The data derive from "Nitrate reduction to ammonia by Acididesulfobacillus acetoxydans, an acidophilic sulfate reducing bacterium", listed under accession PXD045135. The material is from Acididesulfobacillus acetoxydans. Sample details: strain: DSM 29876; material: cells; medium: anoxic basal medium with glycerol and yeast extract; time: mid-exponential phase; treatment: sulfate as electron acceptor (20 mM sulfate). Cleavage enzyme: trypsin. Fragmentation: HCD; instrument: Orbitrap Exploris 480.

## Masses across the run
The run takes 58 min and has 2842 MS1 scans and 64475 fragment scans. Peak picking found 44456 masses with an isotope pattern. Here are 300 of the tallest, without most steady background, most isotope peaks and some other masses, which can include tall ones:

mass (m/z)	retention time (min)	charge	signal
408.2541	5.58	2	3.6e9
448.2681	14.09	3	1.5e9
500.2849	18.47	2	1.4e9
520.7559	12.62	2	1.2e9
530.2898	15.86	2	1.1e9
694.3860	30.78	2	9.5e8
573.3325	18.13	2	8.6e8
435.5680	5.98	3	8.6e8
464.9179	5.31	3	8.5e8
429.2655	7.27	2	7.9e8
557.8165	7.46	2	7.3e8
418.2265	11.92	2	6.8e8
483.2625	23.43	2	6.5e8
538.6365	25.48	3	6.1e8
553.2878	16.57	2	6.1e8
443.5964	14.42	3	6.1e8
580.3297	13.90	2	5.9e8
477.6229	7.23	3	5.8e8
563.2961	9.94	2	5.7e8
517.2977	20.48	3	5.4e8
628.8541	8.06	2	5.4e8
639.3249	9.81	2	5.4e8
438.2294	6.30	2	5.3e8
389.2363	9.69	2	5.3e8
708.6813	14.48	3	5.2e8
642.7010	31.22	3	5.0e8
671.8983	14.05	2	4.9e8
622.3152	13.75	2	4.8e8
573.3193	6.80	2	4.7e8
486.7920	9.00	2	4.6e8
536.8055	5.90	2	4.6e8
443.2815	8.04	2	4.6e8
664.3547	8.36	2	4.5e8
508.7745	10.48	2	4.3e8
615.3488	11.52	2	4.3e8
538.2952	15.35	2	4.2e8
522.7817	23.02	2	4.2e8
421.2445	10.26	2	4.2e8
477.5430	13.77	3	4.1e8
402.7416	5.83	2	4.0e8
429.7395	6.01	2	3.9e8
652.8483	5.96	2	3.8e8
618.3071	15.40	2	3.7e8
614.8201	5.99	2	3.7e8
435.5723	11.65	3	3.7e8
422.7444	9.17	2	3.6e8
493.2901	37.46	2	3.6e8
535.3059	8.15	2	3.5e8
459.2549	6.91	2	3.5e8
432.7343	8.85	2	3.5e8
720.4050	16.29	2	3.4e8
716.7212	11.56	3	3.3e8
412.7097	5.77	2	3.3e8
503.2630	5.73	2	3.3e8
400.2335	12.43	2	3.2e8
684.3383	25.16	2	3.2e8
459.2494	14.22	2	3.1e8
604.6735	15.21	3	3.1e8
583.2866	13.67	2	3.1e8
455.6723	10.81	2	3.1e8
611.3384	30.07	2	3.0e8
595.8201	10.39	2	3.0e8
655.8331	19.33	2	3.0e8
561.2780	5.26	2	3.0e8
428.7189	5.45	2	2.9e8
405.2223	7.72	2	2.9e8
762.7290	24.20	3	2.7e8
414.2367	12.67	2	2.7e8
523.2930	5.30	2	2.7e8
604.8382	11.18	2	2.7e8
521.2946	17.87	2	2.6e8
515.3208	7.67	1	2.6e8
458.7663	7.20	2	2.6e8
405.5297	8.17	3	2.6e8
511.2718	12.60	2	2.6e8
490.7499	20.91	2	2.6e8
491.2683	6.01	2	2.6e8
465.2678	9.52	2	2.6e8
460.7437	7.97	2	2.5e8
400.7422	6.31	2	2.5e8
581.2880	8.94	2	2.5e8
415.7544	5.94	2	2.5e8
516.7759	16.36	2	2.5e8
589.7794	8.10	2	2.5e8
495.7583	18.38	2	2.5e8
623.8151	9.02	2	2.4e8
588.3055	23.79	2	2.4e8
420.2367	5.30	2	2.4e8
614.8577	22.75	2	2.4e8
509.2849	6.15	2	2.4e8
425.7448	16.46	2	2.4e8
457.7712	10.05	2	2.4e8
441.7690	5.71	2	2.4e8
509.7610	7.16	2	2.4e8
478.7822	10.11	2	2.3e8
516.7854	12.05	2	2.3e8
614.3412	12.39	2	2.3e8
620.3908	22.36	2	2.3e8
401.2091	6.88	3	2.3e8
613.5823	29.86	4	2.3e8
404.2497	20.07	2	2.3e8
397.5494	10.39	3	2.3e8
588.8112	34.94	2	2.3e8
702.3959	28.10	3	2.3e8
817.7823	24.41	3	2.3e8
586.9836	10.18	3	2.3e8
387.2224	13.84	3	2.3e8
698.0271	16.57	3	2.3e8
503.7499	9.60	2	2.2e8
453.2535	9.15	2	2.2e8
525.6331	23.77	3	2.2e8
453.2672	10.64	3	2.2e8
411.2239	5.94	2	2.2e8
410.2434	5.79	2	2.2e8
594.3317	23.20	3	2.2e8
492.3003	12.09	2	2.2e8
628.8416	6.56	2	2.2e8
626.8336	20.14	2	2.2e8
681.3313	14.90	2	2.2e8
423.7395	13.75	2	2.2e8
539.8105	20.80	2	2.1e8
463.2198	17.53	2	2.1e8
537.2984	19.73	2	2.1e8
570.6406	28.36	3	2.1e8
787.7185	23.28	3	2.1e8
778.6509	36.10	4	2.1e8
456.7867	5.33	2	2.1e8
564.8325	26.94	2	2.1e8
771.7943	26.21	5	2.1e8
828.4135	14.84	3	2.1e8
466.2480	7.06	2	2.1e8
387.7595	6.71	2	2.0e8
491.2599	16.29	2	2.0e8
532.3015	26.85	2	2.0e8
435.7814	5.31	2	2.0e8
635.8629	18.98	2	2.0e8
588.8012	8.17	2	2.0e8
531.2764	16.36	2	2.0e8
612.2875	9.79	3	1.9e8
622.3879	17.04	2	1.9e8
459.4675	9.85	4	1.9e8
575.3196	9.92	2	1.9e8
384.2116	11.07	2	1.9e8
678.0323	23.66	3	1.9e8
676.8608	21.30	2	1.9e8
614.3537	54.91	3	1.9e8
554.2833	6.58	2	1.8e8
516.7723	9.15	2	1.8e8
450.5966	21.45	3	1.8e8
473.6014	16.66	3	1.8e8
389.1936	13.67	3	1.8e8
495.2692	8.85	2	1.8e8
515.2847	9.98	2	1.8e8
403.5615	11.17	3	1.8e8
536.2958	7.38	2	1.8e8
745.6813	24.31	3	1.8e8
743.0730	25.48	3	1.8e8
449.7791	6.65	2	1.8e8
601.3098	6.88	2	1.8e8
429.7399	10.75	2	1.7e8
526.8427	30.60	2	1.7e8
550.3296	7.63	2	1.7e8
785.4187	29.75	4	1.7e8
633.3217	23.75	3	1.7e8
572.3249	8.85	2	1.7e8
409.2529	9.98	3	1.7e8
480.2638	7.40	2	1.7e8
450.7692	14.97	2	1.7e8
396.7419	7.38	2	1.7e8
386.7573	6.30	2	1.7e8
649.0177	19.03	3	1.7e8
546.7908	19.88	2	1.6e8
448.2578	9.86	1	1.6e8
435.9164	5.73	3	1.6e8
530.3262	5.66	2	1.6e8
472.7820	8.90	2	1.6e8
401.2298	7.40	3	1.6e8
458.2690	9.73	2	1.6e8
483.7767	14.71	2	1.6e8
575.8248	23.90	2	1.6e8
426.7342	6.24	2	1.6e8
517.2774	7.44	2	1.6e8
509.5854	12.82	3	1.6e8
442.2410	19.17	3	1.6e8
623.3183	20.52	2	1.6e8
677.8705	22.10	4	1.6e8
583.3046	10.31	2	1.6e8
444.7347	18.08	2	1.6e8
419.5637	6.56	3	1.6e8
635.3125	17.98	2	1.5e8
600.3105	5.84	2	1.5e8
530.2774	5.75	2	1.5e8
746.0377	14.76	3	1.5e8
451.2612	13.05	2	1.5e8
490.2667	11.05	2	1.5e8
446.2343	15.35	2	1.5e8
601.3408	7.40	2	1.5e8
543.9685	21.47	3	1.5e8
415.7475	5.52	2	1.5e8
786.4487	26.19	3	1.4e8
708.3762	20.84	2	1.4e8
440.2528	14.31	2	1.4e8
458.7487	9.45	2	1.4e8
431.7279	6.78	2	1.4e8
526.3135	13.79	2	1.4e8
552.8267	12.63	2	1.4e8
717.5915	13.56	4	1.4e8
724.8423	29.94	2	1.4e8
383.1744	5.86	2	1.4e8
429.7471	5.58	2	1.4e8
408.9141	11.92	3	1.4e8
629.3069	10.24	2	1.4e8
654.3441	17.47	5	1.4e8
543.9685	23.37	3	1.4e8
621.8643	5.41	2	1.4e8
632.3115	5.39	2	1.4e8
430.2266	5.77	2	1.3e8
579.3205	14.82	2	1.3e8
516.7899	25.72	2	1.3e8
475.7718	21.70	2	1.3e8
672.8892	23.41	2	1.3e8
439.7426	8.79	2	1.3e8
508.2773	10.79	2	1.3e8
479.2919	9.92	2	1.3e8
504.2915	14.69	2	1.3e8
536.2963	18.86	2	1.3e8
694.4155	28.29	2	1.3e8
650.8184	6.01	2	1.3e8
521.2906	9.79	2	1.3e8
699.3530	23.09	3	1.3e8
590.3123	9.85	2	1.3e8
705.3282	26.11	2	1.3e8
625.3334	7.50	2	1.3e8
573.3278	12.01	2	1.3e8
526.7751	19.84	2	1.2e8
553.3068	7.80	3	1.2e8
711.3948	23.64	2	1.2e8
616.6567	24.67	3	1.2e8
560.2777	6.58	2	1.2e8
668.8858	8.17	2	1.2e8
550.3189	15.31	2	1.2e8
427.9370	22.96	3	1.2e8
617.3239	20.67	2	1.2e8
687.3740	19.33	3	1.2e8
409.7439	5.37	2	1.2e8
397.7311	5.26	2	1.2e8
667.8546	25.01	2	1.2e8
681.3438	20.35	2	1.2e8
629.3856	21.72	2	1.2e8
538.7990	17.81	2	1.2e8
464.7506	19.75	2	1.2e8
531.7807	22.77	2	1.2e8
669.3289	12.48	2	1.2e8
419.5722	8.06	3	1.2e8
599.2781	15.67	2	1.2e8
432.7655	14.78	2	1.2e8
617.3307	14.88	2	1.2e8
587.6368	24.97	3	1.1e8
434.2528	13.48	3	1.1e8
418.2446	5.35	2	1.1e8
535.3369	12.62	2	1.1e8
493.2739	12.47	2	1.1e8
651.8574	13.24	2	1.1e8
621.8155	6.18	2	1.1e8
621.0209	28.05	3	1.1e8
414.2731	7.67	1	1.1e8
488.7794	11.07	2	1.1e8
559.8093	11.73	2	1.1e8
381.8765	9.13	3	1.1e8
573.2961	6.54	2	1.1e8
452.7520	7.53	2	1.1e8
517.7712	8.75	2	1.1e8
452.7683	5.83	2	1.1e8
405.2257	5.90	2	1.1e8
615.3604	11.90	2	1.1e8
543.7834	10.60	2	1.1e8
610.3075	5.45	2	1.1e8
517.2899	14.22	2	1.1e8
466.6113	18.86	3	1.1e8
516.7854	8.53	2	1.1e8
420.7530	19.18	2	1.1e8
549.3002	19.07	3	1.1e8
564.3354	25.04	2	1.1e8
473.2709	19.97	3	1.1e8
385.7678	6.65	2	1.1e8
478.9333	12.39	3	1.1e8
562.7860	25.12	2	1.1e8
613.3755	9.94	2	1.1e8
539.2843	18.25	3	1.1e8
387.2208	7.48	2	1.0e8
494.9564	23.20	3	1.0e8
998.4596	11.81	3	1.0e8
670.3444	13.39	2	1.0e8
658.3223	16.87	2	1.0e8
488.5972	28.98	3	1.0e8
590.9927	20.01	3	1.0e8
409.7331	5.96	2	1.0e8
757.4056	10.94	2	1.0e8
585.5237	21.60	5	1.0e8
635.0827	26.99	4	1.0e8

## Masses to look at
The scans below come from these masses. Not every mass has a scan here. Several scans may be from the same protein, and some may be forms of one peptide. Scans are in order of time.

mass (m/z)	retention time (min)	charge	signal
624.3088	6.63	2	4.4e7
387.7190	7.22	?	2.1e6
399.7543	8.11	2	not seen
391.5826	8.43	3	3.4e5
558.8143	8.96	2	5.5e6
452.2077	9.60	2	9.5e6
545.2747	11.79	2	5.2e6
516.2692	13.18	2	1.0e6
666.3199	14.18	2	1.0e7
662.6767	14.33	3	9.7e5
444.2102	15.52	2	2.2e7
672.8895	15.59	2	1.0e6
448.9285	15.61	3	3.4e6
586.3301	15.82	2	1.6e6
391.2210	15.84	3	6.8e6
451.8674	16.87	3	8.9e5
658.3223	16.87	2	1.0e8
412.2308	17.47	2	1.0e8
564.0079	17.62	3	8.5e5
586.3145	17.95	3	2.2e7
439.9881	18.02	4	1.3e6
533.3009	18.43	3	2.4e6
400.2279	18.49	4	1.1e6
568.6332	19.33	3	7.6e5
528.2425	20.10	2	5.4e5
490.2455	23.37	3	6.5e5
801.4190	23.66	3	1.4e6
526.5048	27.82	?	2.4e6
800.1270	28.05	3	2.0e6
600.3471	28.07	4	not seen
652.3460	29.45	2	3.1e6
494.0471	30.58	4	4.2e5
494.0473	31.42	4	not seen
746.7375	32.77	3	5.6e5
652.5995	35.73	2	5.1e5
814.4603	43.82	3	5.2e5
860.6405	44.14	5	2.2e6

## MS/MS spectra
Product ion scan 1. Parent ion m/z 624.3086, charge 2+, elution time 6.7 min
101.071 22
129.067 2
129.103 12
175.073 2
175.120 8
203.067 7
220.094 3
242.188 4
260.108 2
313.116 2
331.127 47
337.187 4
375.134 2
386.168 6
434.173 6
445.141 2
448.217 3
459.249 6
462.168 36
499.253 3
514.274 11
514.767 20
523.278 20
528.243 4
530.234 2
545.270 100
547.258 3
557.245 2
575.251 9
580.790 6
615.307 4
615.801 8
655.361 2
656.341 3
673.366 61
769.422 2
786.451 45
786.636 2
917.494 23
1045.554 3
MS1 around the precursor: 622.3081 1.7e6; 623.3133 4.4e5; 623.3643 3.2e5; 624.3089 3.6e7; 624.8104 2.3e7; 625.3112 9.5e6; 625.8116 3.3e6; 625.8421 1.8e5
First choice: SDQMIKPGSER [99%]
From: Acetolactate synthase (DEACI_2331, A0A8S0WP40)
Interpreted peaks:
175.12 → y1
448.22 → y4
545.27 → y5
673.37 → y6
337.19 → y6^2
786.45 → y7
917.49 → y8
459.25 → y8^2
1045.55 → y9
523.28 → y9^2
580.79 → y10^2
203.07 → b2
331.13 → b3
462.17 → b4
575.25 → b5
528.24 → y5-NH3
655.36 → y6-H2O
656.34 → y6-NH3
769.42 → y7-NH3
514.27 → y9-H2O^2
514.77 → y9-NH3^2
313.12 → b3-H2O
445.14 → b4-NH3
557.25 → b5-H2O
175.07 → a2
434.17 → a4
547.26 → a5
615.31 → p-H2O^2
615.80 → p-NH3^2
242.19 → int. IK
260.11 → int. QM
375.13 → int. DQM
101.07 → imm Q

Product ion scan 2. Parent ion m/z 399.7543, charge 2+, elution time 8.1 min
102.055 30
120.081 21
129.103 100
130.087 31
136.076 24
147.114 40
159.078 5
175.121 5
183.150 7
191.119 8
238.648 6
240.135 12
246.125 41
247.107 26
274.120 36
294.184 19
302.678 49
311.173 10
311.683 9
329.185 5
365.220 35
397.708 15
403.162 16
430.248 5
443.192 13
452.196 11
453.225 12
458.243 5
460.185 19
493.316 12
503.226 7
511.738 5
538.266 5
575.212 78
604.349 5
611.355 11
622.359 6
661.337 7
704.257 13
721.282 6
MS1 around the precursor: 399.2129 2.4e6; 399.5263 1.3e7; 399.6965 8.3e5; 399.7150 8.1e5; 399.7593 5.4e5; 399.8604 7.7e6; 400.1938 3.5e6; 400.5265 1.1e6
First choice: unassigned

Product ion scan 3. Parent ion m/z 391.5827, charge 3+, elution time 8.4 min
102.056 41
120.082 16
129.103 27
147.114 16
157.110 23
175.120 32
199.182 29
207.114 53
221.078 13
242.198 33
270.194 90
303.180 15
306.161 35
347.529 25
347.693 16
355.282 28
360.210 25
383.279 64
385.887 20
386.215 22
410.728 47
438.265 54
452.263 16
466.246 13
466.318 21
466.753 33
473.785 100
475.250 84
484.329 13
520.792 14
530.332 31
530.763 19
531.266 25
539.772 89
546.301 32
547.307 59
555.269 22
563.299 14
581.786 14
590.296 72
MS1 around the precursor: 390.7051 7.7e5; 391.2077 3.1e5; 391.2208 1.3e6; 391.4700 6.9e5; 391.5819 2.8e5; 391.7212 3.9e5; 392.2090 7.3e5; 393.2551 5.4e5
First choice: no confident match

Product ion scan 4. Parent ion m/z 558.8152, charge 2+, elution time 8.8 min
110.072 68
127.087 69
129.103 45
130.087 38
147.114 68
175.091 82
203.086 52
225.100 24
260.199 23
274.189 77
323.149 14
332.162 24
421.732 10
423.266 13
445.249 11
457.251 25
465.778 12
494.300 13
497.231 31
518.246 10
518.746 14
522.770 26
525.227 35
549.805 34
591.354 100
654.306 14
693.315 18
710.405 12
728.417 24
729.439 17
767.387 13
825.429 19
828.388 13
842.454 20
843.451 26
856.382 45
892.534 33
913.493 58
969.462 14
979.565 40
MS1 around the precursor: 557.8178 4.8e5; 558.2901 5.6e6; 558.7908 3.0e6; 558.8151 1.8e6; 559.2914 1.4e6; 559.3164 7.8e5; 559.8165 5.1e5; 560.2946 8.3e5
First choice: HSYLVKDVR [99%]
From: Acetolactate synthase (DEACI_2331, A0A8S0WP40)
Interpreted peaks:
274.19 → y2
892.53 → y7
979.57 → y8
225.10 → b2
728.42 → b6
843.45 → b7
710.41 → b6-H2O
825.43 → b7-H2O
110.07 → imm H
Probable co-eluting peptide: AMANHPAYLK, 2+, precursor 558.29. Ions: y1 147.11, b2 203.09, y2 260.20, y3 423.27, y4 494.30, b5 525.23, y5 591.35, b7 693.32, b8 856.38, y8 913.49

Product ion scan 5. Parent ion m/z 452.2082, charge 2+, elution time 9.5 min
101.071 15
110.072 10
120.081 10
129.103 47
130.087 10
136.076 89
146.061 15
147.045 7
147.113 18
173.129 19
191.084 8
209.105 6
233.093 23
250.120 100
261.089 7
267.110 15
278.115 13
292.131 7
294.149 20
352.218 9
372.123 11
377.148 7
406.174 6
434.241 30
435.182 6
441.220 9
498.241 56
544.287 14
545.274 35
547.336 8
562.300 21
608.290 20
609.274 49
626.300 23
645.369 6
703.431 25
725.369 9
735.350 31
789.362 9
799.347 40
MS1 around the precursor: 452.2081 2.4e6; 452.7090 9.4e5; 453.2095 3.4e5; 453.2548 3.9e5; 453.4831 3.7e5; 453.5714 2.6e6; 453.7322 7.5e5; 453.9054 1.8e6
First choice: NYQGFM[+15.9949]K [99%]
From: Protein translocase subunit SecY (secY, A0A8S0WWB5)
Interpreted peaks:
147.11 → y1
294.15 → y2
441.22 → y3
498.24 → y4
626.30 → y5
789.36 → y6
278.12 → b2
406.17 → b3
129.10 → y1-H2O
130.09 → y1-NH3
434.24 → y4-CH4SO
562.30 → y5-CH4SO
609.27 → y5-NH3
725.37 → y6-CH4SO
261.09 → b2-NH3
250.12 → a2
292.13 → int. YQ
101.07 → imm Q
120.08 → imm F
136.08 → imm Y

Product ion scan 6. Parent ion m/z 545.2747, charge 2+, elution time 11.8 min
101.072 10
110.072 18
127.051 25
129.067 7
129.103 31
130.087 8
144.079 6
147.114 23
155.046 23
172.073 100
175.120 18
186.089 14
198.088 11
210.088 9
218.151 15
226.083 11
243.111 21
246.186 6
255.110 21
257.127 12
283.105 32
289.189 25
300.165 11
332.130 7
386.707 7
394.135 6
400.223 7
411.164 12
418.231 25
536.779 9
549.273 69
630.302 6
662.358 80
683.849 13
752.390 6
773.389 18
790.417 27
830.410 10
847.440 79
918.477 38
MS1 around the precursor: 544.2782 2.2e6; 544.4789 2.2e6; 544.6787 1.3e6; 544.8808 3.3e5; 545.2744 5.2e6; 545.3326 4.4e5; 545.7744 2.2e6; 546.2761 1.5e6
First choice: GNAGQIMEAAK [99%]
From: Acetolactate synthase (DEACI_2331, A0A8S0WP40)
Interpreted peaks:
147.11 → y1
218.15 → y2
289.19 → y3
418.23 → y4
549.27 → y5
662.36 → y6
790.42 → y7
847.44 → y8
918.48 → y9
172.07 → b2
243.11 → b3
129.10 → y1-H2O
130.09 → y1-NH3
400.22 → y4-H2O
773.39 → y7-NH3
386.71 → y7-H2O^2
830.41 → y8-NH3
155.05 → b2-NH3
226.08 → b3-NH3
283.11 → b4-NH3
411.16 → b5-NH3
144.08 → a2
129.07 → int. AG
186.09 → int. NA
257.13 → int. AGQ
332.13 → int. MEA
101.07 → imm Q

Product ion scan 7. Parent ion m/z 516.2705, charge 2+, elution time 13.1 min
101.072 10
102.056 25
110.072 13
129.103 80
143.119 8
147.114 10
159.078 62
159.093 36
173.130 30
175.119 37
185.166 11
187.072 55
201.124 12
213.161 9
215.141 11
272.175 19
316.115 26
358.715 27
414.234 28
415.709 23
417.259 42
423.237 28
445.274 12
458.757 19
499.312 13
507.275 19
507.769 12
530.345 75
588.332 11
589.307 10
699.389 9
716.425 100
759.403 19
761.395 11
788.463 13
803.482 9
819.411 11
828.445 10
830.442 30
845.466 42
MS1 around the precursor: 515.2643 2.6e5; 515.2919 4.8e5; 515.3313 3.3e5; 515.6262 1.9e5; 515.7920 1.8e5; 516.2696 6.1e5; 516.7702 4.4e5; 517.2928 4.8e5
First choice: DAEWLNRK [99%]
From: GTPase Der (der, A0A8S0W3V3)
Interpreted peaks:
147.11 → y1
417.26 → y3
530.35 → y4
716.43 → y5
358.72 → y5^2
845.47 → y6
423.24 → y6^2
458.76 → y7^2
187.07 → b2
316.12 → b3
129.10 → y1-H2O
699.39 → y5-NH3
828.45 → y6-NH3
414.23 → y6-H2O^2
159.08 → a2
102.06 → imm E
159.09 → imm W

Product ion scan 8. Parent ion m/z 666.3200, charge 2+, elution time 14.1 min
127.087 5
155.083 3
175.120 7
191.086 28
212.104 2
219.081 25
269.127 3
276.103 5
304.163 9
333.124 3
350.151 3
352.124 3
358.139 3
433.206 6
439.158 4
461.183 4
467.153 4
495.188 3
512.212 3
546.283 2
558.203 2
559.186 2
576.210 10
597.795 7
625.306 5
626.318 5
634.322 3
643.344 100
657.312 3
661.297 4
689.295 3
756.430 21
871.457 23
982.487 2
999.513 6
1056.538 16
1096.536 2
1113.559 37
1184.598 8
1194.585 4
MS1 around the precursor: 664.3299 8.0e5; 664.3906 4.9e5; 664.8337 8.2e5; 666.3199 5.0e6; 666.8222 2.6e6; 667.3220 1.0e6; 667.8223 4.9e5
First choice: M[+15.9949]AGGQDIPIEER [99%]
From: Methylthioribose-1-phosphate isomerase (mtnA, A0A8S0X6P2)
Interpreted peaks:
175.12 → y1
304.16 → y2
433.21 → y3
643.34 → y5
756.43 → y6
871.46 → y7
999.51 → y8
1056.54 → y9
1113.56 → y10
1184.60 → y11
219.08 → b2
276.10 → b3
333.12 → b4
461.18 → b5
576.21 → b6
689.30 → b7
626.32 → y5-NH3
982.49 → y8-NH3
1096.54 → y10-NH3
155.08 → b2-CH4SO
212.10 → b3-CH4SO
269.13 → b4-CH4SO
512.21 → b6-CH4SO
558.20 → b6-H2O
559.19 → b6-NH3
191.09 → a2
661.30 → a7
634.32 → p-CH4SO^2
657.31 → p-H2O^2
358.14 → int. GGQD

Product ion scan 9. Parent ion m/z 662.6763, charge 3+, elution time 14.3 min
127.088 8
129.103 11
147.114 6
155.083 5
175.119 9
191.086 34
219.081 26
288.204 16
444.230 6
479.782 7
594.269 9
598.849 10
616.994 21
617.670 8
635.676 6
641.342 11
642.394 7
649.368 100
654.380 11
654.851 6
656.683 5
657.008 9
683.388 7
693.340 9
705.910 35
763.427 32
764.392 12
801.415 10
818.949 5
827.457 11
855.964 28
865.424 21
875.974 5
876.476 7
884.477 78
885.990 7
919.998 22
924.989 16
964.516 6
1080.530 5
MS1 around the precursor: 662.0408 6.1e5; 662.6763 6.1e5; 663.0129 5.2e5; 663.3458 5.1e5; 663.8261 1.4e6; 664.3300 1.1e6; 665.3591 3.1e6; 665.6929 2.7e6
First choice: M[+15.9949]AGGQDIPIEERAGKEIR [99%]
From: Methylthioribose-1-phosphate isomerase (mtnA, A0A8S0X6P2)
Interpreted peaks:
175.12 → y1
288.20 → y2
479.78 → y8^2
649.37 → y11^2
705.91 → y12^2
763.43 → y13^2
827.46 → y14^2
855.96 → y15^2
884.48 → y16^2
920.00 → y17^2
219.08 → b2
818.95 → y14-NH3^2
875.97 → y16-NH3^2
155.08 → b2-CH4SO
191.09 → a2
641.34 → p-CH4SO^3
656.68 → p-H2O^3
657.01 → p-NH3^3
876.48 → y16-NH3^2 iso1

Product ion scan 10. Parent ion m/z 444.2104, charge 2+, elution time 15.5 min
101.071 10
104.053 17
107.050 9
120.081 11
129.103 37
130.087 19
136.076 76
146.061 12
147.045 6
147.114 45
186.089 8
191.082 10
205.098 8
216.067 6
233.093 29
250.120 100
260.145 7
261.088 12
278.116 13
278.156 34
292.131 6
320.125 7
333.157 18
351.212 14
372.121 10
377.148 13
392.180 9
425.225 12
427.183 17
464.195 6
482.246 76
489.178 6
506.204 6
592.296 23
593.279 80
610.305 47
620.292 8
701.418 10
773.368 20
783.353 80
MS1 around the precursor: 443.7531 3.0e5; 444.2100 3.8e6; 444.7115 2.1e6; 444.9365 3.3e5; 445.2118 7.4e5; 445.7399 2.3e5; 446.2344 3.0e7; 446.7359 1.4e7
Against scan 5, this peptide measures about 16.00 Da lighter. Recurring here: scan 5's b2 and y1. Moved by the same mass: that scan's y2 to 278.16, y3 to 425.23, y4 to 482.25, y5 to 610.31, y6 to 773.37.
First choice: NYQGFMK [99%]
From: Protein translocase subunit SecY (secY, A0A8S0WWB5)
Interpreted peaks:
147.11 → y1
278.16 → y2
425.23 → y3
482.25 → y4
610.31 → y5
773.37 → y6
278.12 → b2
129.10 → y1-H2O
130.09 → y1-NH3
260.15 → y2-H2O
593.28 → y5-NH3
261.09 → b2-NH3
250.12 → a2
186.09 → int. QG
205.10 → int. GF
292.13 → int. YQ
333.16 → int. QGF
101.07 → imm Q
104.05 → imm M
120.08 → imm F
136.08 → imm Y

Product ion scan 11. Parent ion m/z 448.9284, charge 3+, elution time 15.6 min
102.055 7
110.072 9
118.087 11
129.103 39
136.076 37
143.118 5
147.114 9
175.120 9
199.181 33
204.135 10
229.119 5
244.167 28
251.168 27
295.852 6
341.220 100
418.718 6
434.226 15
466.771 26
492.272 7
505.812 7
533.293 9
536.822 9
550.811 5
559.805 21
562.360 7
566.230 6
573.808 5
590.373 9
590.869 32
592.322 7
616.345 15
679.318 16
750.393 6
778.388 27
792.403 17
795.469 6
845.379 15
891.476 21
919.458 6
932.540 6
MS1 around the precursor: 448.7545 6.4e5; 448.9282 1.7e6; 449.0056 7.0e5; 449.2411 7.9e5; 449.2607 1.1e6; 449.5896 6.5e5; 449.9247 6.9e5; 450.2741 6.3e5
First choice: LLGEHGNALVPPK [99%]
From: Methylthioribose-1-phosphate isomerase (mtnA, A0A8S0X6P2)
Interpreted peaks:
147.11 → y1
244.17 → y2
341.22 → y3
932.54 → y9
466.77 → y9^2
559.81 → y11^2
616.35 → y12^2
792.40 → b8
129.10 → y1-H2O
199.18 → a2
102.06 → imm E
110.07 → imm H

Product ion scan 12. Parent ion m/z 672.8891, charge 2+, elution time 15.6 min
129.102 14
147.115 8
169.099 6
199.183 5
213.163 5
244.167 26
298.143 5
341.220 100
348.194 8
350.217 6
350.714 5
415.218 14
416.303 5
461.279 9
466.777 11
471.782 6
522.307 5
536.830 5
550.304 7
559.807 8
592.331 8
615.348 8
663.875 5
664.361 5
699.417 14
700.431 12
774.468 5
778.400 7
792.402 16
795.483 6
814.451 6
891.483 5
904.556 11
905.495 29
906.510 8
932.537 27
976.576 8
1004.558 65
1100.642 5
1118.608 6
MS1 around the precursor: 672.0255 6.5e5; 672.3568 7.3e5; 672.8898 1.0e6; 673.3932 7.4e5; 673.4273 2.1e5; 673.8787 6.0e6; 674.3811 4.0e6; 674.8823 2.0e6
Same neutral mass as scan 11, in a different charge state and at about the same time. Recurring here: scan 11's b8, y1, y2, y3, y9, y9^2 and y11^2.
First choice: LLGEHGNALVPPK [99%]
From: Methylthioribose-1-phosphate isomerase (mtnA, A0A8S0X6P2)
Interpreted peaks:
147.12 → y1
244.17 → y2
341.22 → y3
795.48 → y8
932.54 → y9
466.78 → y9^2
1118.61 → y11
559.81 → y11^2
550.30 → b5
792.40 → b8
905.50 → b9
1004.56 → b10
129.10 → y1-H2O
199.18 → a2
522.31 → a5
663.88 → p-H2O^2
213.16 → int. LV

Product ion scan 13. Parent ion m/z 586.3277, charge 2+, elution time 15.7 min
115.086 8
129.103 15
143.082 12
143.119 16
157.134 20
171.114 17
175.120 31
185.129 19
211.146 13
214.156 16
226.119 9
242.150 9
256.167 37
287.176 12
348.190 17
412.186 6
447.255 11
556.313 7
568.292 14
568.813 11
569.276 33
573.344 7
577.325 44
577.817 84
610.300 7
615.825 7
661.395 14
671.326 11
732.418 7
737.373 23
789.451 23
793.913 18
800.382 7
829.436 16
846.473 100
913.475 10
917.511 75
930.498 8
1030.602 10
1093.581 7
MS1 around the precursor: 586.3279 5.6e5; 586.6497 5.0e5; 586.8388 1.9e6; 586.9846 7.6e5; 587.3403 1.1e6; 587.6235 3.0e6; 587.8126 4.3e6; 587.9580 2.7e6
First choice: QILEDIRER [90%]
From: Acetolactate synthase (DEACI_2331, A0A8S0WP40)
Interpreted peaks:
175.12 → y1
573.34 → y4
287.18 → y4^2
930.50 → y7
242.15 → b2
556.31 → y4-NH3
800.38 → y6-NH3
913.48 → y7-NH3
214.16 → a2
577.33 → p-H2O^2
577.82 → p-NH3^2

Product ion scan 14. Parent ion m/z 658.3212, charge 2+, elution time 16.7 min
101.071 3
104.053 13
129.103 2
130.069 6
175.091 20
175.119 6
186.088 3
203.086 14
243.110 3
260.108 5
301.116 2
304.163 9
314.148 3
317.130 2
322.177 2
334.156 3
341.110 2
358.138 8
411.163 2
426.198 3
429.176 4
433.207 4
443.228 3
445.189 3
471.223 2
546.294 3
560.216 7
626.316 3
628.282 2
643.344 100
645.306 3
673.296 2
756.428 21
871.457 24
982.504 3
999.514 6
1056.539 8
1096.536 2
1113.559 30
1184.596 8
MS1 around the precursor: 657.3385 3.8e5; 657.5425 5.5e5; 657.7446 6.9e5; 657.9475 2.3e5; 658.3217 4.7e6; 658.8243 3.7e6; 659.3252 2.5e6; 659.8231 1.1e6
Relative to scan 8, this peptide measures about 16.00 Da lighter. Shared peaks include that scan's y3, y5, y6, y7, y8, y9, y10 and y11. Shifted by that mass: scan 8's b2 to 203.09, b3 to 260.11, b4 to 317.13, b5 to 445.19, b6 to 560.22.
First choice: MAGGQDIPIEER [99%]
From: Methylthioribose-1-phosphate isomerase (mtnA, A0A8S0X6P2)
Interpreted peaks:
175.12 → y1
304.16 → y2
433.21 → y3
546.29 → y4
643.34 → y5
756.43 → y6
871.46 → y7
999.51 → y8
1056.54 → y9
1113.56 → y10
1184.60 → y11
203.09 → b2
260.11 → b3
317.13 → b4
445.19 → b5
560.22 → b6
673.30 → b7
626.32 → y5-NH3
1096.54 → y10-NH3
175.09 → a2
645.31 → a7
186.09 → int. GQ
243.11 → int. GGQ
301.12 → int. GQD
314.15 → int. AGGQ
358.14 → int. GGQD
101.07 → imm Q
104.05 → imm M

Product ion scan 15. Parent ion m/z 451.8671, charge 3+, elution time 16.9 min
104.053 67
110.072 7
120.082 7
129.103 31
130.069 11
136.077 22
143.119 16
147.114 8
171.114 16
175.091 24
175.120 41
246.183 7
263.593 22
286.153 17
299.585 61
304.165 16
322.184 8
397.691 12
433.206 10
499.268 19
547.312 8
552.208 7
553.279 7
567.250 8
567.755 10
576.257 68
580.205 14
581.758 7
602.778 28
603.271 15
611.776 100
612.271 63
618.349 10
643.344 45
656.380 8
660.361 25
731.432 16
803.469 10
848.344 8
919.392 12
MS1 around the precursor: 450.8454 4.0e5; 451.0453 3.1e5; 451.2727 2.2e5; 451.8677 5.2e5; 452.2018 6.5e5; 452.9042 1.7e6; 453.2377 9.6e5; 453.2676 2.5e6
Against scan 14, the neutral mass is about 37.95 Da heavier. Shared peaks include scan 14's y1, y2, y3 and y5.
First choice: MAGGQDIPIEER and a calcium ion in place of two protons (+37.947 Da), position not fixed by the fragments [90%]
From: Methylthioribose-1-phosphate isomerase (mtnA, A0A8S0X6P2)
Interpreted peaks:
175.12 → y1
304.17 → y2
433.21 → y3
643.34 → y5
576.26 → y10^2
611.78 → y11^2
286.15 → y2-H2O
567.25 → y10-H2O^2
175.09 → a2
104.05 → imm M
567.76 → y10-H2O^2 iso1

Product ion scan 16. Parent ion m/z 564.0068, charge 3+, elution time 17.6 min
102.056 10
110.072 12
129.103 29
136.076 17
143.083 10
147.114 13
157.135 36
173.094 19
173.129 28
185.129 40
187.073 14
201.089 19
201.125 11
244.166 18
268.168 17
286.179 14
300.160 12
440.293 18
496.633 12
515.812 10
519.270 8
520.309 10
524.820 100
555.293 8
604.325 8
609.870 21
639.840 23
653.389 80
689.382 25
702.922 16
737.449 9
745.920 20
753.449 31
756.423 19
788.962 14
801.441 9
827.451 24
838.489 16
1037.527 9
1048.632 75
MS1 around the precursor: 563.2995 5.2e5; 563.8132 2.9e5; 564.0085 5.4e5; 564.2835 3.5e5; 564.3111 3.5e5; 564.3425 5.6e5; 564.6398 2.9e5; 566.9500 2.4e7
First choice: LATVSGIPLTTVRHPK [99%]
From: Arabinose metabolism transcriptional repressor (DEACI_1448, A0A8S0Y2H1)
Interpreted peaks:
147.11 → y1
244.17 → y2
737.45 → y6
838.49 → y7
1048.63 → y9
524.82 → y9^2
609.87 → y11^2
653.39 → y12^2
702.92 → y13^2
753.45 → y14^2
788.96 → y15^2
185.13 → b2
286.18 → b3
129.10 → y1-H2O
520.31 → y4-NH3
515.81 → y9-H2O^2
268.17 → b3-H2O
157.14 → a2
173.09 → int. AT
173.13 → int. TV-CO
201.13 → int. TV
110.07 → imm H

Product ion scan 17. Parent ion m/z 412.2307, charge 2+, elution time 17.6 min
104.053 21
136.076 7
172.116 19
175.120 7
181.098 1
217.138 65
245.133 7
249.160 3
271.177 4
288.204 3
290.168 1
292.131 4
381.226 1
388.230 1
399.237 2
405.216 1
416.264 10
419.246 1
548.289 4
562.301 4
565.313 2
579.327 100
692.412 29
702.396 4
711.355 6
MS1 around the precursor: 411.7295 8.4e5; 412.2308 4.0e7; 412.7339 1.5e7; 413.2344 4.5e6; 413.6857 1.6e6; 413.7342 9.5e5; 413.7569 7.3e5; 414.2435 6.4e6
First choice: MIAGYLR [55%]; alternatively another sequence or form [45%]
Interpreted peaks:
175.12 → y1
288.20 → y2
579.33 → y5
290.17 → y5^2
692.41 → y6
245.13 → b2
271.18 → y2-NH3
562.30 → y5-NH3
217.14 → a2
292.13 → int. AGY
405.22 → int. IAGY
104.05 → imm M
136.08 → imm Y

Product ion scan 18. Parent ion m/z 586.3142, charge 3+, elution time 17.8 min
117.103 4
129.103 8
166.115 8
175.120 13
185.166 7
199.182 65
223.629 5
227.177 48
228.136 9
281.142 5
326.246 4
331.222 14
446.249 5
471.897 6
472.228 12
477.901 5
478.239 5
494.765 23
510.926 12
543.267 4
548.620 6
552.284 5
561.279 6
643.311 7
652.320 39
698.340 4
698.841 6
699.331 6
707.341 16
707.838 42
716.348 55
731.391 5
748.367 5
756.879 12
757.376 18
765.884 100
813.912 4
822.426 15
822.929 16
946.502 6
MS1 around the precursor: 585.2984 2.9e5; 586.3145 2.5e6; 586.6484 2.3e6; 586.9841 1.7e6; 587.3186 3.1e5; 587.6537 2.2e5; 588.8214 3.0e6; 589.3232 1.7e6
First choice: LLVQEADKIADDDRR [99%]
From: Methylthioribose-1-phosphate isomerase (mtnA, A0A8S0X6P2)
Interpreted peaks:
175.12 → y1
331.22 → y2
166.12 → y2^2
446.25 → y3
223.63 → y3^2
561.28 → y4
281.14 → y4^2
494.77 → y8^2
552.28 → y9^2
652.32 → y11^2
716.35 → y12^2
477.90 → y12^3
765.88 → y13^2
510.93 → y13^3
822.43 → y14^2
548.62 → y14^3
227.18 → b2
326.25 → b3
543.27 → y4-H2O
643.31 → y11-H2O^2
707.34 → y12-H2O^2
707.84 → y12-NH3^2
756.88 → y13-H2O^2
757.38 → y13-NH3^2
813.91 → y14-NH3^2
199.18 → a2
228.14 → int. VQ
478.24 → y12^3 iso1
822.93 → y14^2 iso1

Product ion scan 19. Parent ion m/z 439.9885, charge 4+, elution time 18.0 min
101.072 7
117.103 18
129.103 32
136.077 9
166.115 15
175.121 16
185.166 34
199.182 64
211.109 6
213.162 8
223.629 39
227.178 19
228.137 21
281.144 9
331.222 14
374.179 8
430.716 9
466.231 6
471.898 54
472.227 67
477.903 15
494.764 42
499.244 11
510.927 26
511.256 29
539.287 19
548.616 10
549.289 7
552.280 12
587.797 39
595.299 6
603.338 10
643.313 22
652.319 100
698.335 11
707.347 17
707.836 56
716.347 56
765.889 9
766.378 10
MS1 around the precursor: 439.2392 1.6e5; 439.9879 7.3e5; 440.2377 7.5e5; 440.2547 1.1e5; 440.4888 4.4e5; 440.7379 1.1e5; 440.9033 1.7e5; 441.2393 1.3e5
Same neutral mass as scan 18, in a different charge state and at about the same time. The peaks in common include scan 18's y8^2, y9^2, y11^2, y12^2, y12^3, y13^2, y13^3 and y14^3.
First choice: LLVQEADKIADDDRR [99%]
From: Methylthioribose-1-phosphate isomerase (mtnA, A0A8S0X6P2)
Interpreted peaks:
175.12 → y1
331.22 → y2
166.12 → y2^2
223.63 → y3^2
281.14 → y4^2
374.18 → y6^2
430.72 → y7^2
494.76 → y8^2
552.28 → y9^2
587.80 → y10^2
652.32 → y11^2
716.35 → y12^2
477.90 → y12^3
765.89 → y13^2
510.93 → y13^3
548.62 → y14^3
227.18 → b2
643.31 → y11-H2O^2
707.35 → y12-H2O^2
707.84 → y12-NH3^2
199.18 → a2
185.17 → int. LV-CO
213.16 → int. LV
228.14 → int. VQ
101.07 → imm Q

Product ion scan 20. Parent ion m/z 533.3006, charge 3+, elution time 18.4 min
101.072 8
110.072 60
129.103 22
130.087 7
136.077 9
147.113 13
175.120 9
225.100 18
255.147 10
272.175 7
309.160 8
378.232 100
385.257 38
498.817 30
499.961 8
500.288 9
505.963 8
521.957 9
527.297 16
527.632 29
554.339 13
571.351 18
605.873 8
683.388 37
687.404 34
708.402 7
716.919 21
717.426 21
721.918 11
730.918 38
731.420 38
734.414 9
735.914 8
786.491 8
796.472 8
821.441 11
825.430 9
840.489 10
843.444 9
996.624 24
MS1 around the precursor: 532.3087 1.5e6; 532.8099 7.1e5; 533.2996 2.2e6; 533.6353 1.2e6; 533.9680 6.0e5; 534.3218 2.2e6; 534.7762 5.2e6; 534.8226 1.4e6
First choice: HSYLVKDVRDIPR [99%]
From: Acetolactate synthase (DEACI_2331, A0A8S0WP40)
Interpreted peaks:
175.12 → y1
272.18 → y2
385.26 → y3
500.29 → y4
378.23 → y6^2
605.87 → y10^2
687.40 → y11^2
730.92 → y12^2
225.10 → b2
843.44 → b7
255.15 → y2-NH3
721.92 → y12-H2O^2
825.43 → b7-H2O
527.30 → p-H2O^3
527.63 → p-NH3^3
110.07 → imm H
136.08 → imm Y
731.42 → y12^2 iso1

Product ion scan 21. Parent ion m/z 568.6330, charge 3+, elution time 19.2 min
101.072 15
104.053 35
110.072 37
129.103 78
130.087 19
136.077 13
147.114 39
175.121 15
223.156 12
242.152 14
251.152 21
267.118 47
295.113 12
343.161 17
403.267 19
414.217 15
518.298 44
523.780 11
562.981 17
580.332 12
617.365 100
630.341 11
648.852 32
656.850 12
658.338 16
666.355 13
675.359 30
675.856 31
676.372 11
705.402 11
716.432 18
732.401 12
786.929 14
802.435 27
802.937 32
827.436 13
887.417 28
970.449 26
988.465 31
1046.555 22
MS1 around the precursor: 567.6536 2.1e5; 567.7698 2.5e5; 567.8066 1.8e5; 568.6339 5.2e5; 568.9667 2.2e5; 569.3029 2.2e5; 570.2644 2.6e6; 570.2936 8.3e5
First choice: MYLHLGGDTVVDQKK [99%]
From: DUF370 domain-containing protein (DEACI_0454, A0A8S0Y1Q9)
Interpreted peaks:
147.11 → y1
403.27 → y3
518.30 → y4
617.37 → y5
716.43 → y6
1046.56 → y10
523.78 → y10^2
580.33 → y11^2
648.85 → y12^2
705.40 → y13^2
786.93 → y14^2
295.11 → b2
658.34 → b5
887.42 → b8
988.47 → b9
129.10 → y1-H2O
130.09 → y1-NH3
970.45 → b9-H2O
267.12 → a2
223.16 → int. LH-CO
251.15 → int. LH
343.16 → int. VDQ
414.22 → int. YLH
101.07 → imm Q
104.05 → imm M
110.07 → imm H
136.08 → imm Y

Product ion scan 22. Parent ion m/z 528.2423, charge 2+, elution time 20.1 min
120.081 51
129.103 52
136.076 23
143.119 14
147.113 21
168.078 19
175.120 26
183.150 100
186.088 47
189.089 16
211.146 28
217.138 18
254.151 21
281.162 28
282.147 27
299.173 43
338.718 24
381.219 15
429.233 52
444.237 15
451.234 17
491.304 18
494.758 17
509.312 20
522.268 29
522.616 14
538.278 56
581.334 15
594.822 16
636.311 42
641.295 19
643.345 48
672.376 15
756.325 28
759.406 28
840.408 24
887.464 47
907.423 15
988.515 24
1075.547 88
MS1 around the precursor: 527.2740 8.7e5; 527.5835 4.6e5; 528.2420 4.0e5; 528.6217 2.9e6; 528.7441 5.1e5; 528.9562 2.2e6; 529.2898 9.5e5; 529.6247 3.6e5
First choice: EGLDAYMEK [90%]
From: Methylthioribose-1-phosphate isomerase (mtnA, A0A8S0X6P2)
Interpreted peaks:
147.11 → y1
641.30 → y5
756.33 → y6
129.10 → y1-H2O
282.15 → b3-H2O
136.08 → imm Y
Probable co-eluting peptide: QGIPISTGASYKFSK, 3+, precursor 528.62. Ions: b2 186.09, b3 299.17, b5 509.31, y5 672.38, y6 759.41, y8 887.46, y9 988.52, b11 1075.55

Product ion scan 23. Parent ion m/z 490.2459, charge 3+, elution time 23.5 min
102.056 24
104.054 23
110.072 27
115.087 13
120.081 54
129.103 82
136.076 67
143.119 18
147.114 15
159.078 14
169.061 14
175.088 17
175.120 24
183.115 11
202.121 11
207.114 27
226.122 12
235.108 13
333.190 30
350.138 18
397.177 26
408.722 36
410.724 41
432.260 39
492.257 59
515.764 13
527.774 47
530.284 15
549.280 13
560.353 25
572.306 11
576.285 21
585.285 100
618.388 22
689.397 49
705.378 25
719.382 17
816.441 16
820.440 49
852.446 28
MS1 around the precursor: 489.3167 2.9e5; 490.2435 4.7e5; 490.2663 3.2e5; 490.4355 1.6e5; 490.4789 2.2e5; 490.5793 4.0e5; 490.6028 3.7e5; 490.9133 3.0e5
First choice: EGLDAYMEKVSAR [99%]
From: Methylthioribose-1-phosphate isomerase (mtnA, A0A8S0X6P2)
Interpreted peaks:
175.12 → y1
333.19 → y3
432.26 → y4
560.35 → y5
689.40 → y6
820.44 → y7
410.72 → y7^2
492.26 → y8^2
527.77 → y9^2
585.29 → y10^2
576.29 → y10-H2O^2
169.06 → b2-H2O
397.18 → b4-H2O
102.06 → a1
159.08 → a2
207.11 → int. AY-CO
235.11 → int. AY
350.14 → int. DAY
104.05 → imm M
136.08 → imm Y

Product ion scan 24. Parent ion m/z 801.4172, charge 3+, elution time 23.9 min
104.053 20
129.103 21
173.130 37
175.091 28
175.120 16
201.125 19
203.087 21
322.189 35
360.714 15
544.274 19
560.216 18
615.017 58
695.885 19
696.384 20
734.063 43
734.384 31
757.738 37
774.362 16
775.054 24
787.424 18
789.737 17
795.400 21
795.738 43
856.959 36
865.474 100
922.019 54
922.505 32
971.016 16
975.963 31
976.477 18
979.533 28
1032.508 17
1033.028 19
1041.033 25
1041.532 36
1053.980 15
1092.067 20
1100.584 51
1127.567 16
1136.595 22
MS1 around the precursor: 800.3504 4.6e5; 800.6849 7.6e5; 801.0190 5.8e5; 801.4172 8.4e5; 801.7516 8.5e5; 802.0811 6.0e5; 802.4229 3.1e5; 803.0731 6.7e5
Compared with scan 14, the neutral mass is about 1086.60 Da heavier. Recurring here: scan 14's b2, b6 and y1.
First choice: MAGGQDIPIEERAGKEIREFR [90%]
From: Methylthioribose-1-phosphate isomerase (mtnA, A0A8S0X6P2)
Interpreted peaks:
175.12 → y1
322.19 → y2
360.71 → y5^2
695.89 → y11^2
865.47 → y14^2
922.02 → y15^2
979.53 → y16^2
1100.58 → y19^2
734.06 → y19^3
757.74 → y20^3
203.09 → b2
560.22 → b6
1041.03 → b19^2
856.96 → y14-NH3^2
971.02 → y16-NH3^2
1092.07 → y19-NH3^2
175.09 → a2
795.74 → p-NH3^3
104.05 → imm M
696.38 → y11^2 iso1
1041.53 → b19^2 iso1

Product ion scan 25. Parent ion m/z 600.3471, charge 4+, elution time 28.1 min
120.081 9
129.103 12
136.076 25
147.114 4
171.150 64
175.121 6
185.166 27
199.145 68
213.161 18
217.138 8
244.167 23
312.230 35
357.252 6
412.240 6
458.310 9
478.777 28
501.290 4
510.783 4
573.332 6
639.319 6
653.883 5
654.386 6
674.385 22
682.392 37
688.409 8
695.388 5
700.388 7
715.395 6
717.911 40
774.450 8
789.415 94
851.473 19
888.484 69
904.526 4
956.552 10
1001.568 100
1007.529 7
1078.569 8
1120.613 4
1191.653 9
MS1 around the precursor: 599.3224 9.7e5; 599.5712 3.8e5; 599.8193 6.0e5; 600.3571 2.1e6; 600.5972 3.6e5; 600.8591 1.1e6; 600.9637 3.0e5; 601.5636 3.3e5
First choice: IVKEAFYIAGSGRPGPVAIDLPK [90%]
From: Acetolactate synthase (DEACI_2331, A0A8S0WP40)
Interpreted peaks:
147.11 → y1
244.17 → y2
357.25 → y3
653.88 → y13^2
682.39 → y14^2
717.91 → y15^2
774.45 → y16^2
213.16 → b2
688.41 → b6
851.47 → b7
129.10 → y1-H2O
185.17 → a2
120.08 → imm F
136.08 → imm Y
654.39 → y13^2 iso1
Probable co-eluting peptide: VVLVDTDIGLR, 2+, precursor 600.36. Ions: y1 175.12, b2 199.15, b3 312.23, y4 458.31, y6 674.39, y7 789.42, y8 888.48, y9 1001.57

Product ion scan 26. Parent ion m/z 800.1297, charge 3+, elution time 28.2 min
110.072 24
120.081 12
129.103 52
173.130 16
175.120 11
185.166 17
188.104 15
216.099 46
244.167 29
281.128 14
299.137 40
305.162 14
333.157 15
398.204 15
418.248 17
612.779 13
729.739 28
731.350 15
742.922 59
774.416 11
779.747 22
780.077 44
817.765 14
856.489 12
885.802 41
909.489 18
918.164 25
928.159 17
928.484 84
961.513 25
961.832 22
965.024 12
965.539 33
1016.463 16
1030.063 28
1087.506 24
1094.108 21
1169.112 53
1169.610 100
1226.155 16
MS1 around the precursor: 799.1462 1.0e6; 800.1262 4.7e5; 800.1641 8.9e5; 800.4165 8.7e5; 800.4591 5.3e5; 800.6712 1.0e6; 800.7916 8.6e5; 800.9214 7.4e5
First choice: IVKEAFYIAGSGRPGPVAIDLPK [60%]; alternatively another sequence or form [40%]
From: Acetolactate synthase (DEACI_2331, A0A8S0WP40), if the peptide is right
Interpreted peaks:
244.17 → y2
965.02 → y19^2
129.10 → y1-H2O
418.25 → y8-NH3^2
185.17 → a2
120.08 → imm F

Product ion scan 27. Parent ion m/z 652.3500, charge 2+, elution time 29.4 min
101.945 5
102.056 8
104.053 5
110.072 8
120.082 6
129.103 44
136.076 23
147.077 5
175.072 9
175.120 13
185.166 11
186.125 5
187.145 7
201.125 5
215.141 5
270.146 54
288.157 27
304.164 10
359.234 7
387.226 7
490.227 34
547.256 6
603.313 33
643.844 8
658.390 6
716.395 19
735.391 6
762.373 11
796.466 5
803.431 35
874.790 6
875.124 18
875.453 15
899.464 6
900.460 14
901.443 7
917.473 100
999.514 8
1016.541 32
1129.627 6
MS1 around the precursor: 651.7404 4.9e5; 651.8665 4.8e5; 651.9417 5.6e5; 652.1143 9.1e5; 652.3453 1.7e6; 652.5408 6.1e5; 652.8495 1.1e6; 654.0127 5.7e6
First choice: SSLVNSLLGEER [99%]
From: GTPase Der (der, A0A8S0W3V3)
Interpreted peaks:
175.12 → y1
304.16 → y2
490.23 → y4
603.31 → y5
716.40 → y6
803.43 → y7
917.47 → y8
1016.54 → y9
1129.63 → y10
175.07 → b2
288.16 → b3
387.23 → b4
899.46 → y8-H2O
999.51 → y9-NH3
270.15 → b3-H2O
796.47 → b8-H2O
147.08 → a2
359.23 → a4
201.13 → int. SL
102.06 → imm E

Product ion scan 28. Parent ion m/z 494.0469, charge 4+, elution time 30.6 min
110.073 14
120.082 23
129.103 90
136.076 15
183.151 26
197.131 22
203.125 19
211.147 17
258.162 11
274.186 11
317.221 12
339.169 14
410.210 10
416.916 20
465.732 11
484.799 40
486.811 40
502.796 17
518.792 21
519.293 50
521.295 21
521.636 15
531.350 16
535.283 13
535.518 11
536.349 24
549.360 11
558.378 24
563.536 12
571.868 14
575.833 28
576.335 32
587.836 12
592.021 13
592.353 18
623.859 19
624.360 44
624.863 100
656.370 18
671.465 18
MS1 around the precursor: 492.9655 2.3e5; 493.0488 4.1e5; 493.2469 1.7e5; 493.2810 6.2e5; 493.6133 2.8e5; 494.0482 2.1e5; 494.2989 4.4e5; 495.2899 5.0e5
First choice: AKVIHIDIDPAEIGKVVR [90%]
From: Acetolactate synthase (DEACI_2331, A0A8S0WP40)
Interpreted peaks:
274.19 → y2
558.38 → y5
671.47 → y6
484.80 → y9^2
656.37 → y12^2
521.30 → y14^3
592.02 → y16^3
549.36 → b5
531.35 → b5-H2O
110.07 → imm H
592.35 → y16^3 iso1

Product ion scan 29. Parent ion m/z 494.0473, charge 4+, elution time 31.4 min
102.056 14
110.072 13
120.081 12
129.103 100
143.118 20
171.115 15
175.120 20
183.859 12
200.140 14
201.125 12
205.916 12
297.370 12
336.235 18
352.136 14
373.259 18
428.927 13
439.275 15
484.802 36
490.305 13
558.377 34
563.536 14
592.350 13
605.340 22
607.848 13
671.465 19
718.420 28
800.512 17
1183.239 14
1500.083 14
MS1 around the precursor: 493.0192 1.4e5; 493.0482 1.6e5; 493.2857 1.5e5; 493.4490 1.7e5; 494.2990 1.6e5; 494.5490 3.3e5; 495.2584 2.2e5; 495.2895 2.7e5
Same precursor as scan 28. Recurring here: that scan's y5, y6 and y9^2.
First choice: AKVIHIDIDPAEIGKVVR [90%]
From: Acetolactate synthase (DEACI_2331, A0A8S0WP40)
Interpreted peaks:
175.12 → y1
373.26 → y3
558.38 → y5
671.47 → y6
336.24 → y6^2
800.51 → y7
484.80 → y9^2
200.14 → b2
102.06 → imm E
110.07 → imm H

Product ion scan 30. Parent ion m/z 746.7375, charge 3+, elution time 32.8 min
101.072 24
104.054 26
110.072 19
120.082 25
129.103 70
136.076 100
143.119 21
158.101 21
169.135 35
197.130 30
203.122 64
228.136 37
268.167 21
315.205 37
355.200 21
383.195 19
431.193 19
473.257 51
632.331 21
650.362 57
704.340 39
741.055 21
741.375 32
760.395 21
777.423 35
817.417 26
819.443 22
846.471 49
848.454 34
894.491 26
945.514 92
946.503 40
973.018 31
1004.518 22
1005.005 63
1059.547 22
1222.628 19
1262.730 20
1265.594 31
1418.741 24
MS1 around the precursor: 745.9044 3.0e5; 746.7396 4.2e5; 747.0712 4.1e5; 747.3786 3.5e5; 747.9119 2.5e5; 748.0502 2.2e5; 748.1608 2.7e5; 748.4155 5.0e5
First choice: GIPVAPADVPVYNPAFDVTPAK [90%]
From: Methylthioribose-1-phosphate isomerase (mtnA, A0A8S0X6P2)
Interpreted peaks:
315.21 → y3
777.42 → y7
848.45 → y8
945.51 → y9
473.26 → y9^2
1059.55 → y10
1222.63 → y11
1418.74 → y13
268.17 → b3
129.10 → y1-H2O
760.40 → y7-NH3
143.12 → a2
741.06 → p-NH3^3
383.20 → int. PADV
431.19 → int. PAFD
120.08 → imm F
136.08 → imm Y

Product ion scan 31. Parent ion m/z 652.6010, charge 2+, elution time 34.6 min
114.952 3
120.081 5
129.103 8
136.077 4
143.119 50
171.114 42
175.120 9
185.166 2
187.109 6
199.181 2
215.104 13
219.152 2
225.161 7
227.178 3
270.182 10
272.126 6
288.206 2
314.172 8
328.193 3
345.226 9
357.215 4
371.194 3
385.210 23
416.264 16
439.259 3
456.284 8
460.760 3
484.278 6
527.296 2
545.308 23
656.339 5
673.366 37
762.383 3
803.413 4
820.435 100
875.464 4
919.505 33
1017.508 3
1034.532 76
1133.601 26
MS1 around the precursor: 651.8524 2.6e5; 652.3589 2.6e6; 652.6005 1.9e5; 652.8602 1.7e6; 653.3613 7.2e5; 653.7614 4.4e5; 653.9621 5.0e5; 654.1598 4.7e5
First choice: none found
Some peaks fit a peptide that may have been co-isolated: GIVDVFQEAGLR, 2+, precursor 652.35. Ions: b2 171.11, y1 175.12, b3 270.18, y2 288.21, y3 345.23, b4 385.21, y4 416.26, b5 484.28, y5 545.31, y6 673.37, y7 820.44, y8 919.51, y9 1034.53, y10 1133.60

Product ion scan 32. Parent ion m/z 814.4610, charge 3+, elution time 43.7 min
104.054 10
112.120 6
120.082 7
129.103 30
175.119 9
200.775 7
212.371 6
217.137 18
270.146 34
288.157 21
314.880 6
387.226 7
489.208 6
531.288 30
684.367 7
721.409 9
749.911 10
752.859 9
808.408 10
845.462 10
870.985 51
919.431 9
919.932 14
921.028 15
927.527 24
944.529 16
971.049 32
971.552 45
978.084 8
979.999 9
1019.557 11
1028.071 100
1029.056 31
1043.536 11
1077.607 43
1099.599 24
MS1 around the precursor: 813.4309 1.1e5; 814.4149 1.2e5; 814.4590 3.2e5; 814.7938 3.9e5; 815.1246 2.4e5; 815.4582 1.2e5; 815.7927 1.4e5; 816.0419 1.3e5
Relative to scan 27, this peptide measures about 1137.68 Da heavier. The peaks in common include that scan's b3, b4 and y1.
First choice: SSLVNSLLGEERVIVSNIPGTTR [90%]
From: GTPase Der (der, A0A8S0W3V3)
Interpreted peaks:
175.12 → y1
531.29 → y5
845.46 → y8
944.53 → y9
721.41 → y13^2
870.99 → y16^2
927.53 → y17^2
971.05 → y18^2
1028.07 → y19^2
1077.61 → y20^2
288.16 → b3
387.23 → b4
1019.56 → y19-NH3^2
270.15 → b3-H2O
684.37 → b7-NH3
971.55 → y18^2 iso1

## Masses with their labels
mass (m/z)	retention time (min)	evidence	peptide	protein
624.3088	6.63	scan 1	SDQMIKPGSER	Acetolactate synthase (A0A8S0WP40)
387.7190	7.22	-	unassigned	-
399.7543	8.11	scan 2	unassigned	-
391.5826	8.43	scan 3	unassigned	-
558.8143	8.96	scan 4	HSYLVKDVR	Acetolactate synthase (A0A8S0WP40)
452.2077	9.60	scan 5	NYQGFM[+15.9949]K	secY
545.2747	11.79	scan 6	GNAGQIMEAAK	Acetolactate synthase (A0A8S0WP40)
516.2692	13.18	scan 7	DAEWLNRK	der
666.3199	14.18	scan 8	M[+15.9949]AGGQDIPIEER	mtnA
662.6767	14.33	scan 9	M[+15.9949]AGGQDIPIEERAGKEIR	mtnA
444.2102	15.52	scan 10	NYQGFMK	secY
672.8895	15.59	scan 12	LLGEHGNALVPPK	mtnA
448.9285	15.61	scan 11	LLGEHGNALVPPK	mtnA
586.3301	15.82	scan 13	QILEDIRER	Acetolactate synthase (A0A8S0WP40)
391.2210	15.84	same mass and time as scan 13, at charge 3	QILEDIRER	Acetolactate synthase (A0A8S0WP40)
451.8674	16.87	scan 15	MAGGQDIPIEER and a calcium ion in place of two protons (+37.947 Da), position not fixed by the fragments	mtnA
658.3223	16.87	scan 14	MAGGQDIPIEER	mtnA
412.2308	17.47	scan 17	MIAGYLR (uncertain)	-
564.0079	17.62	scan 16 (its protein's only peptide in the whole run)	LATVSGIPLTTVRHPK	Arabinose metabolism transcriptional repressor (A0A8S0Y2H1) (rests on one peptide)
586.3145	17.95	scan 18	LLVQEADKIADDDRR	mtnA
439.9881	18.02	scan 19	LLVQEADKIADDDRR	mtnA
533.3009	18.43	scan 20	HSYLVKDVRDIPR	Acetolactate synthase (A0A8S0WP40)
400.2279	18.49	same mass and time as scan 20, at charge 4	HSYLVKDVRDIPR	Acetolactate synthase (A0A8S0WP40)
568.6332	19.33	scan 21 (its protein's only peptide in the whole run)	MYLHLGGDTVVDQKK	DUF370 domain-containing protein (A0A8S0Y1Q9) (rests on one peptide)
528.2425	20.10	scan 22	EGLDAYMEK	mtnA
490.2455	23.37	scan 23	EGLDAYMEKVSAR	mtnA
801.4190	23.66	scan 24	MAGGQDIPIEERAGKEIREFR	mtnA
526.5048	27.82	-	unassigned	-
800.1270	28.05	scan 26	IVKEAFYIAGSGRPGPVAIDLPK (uncertain)	Acetolactate synthase (A0A8S0WP40), if the peptide is right
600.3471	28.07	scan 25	IVKEAFYIAGSGRPGPVAIDLPK	Acetolactate synthase (A0A8S0WP40)
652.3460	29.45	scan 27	SSLVNSLLGEER	der
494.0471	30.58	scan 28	AKVIHIDIDPAEIGKVVR	Acetolactate synthase (A0A8S0WP40)
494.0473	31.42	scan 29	AKVIHIDIDPAEIGKVVR	Acetolactate synthase (A0A8S0WP40)
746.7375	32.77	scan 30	GIPVAPADVPVYNPAFDVTPAK	mtnA
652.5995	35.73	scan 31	unassigned	-
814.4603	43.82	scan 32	SSLVNSLLGEERVIVSNIPGTTR	der
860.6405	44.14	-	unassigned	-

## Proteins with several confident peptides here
- Scans 1, 4, 6, 13, 20, 25, 28 and 29: 7 peptides of Acetolactate synthase (DEACI_2331, A0A8S0WP40). These scans cover residues 6-16, 141-176, 201-211, 309-326 and 337-345 of its 568 residues. Scan 26 may belong here too.
- Scans 7, 27 and 32: 3 peptides of GTPase Der (der, A0A8S0W3V3). These scans cover residues 47-54 and 194-216 of its 445 residues.
- Scans 8, 9, 11, 12, 14, 15, 18, 19, 22, 23, 24 and 30: 8 peptides of Methylthioribose-1-phosphate isomerase (mtnA, A0A8S0X6P2). These scans cover residues 69-81, 118-132, 136-148 and 276-318 of its 346 residues.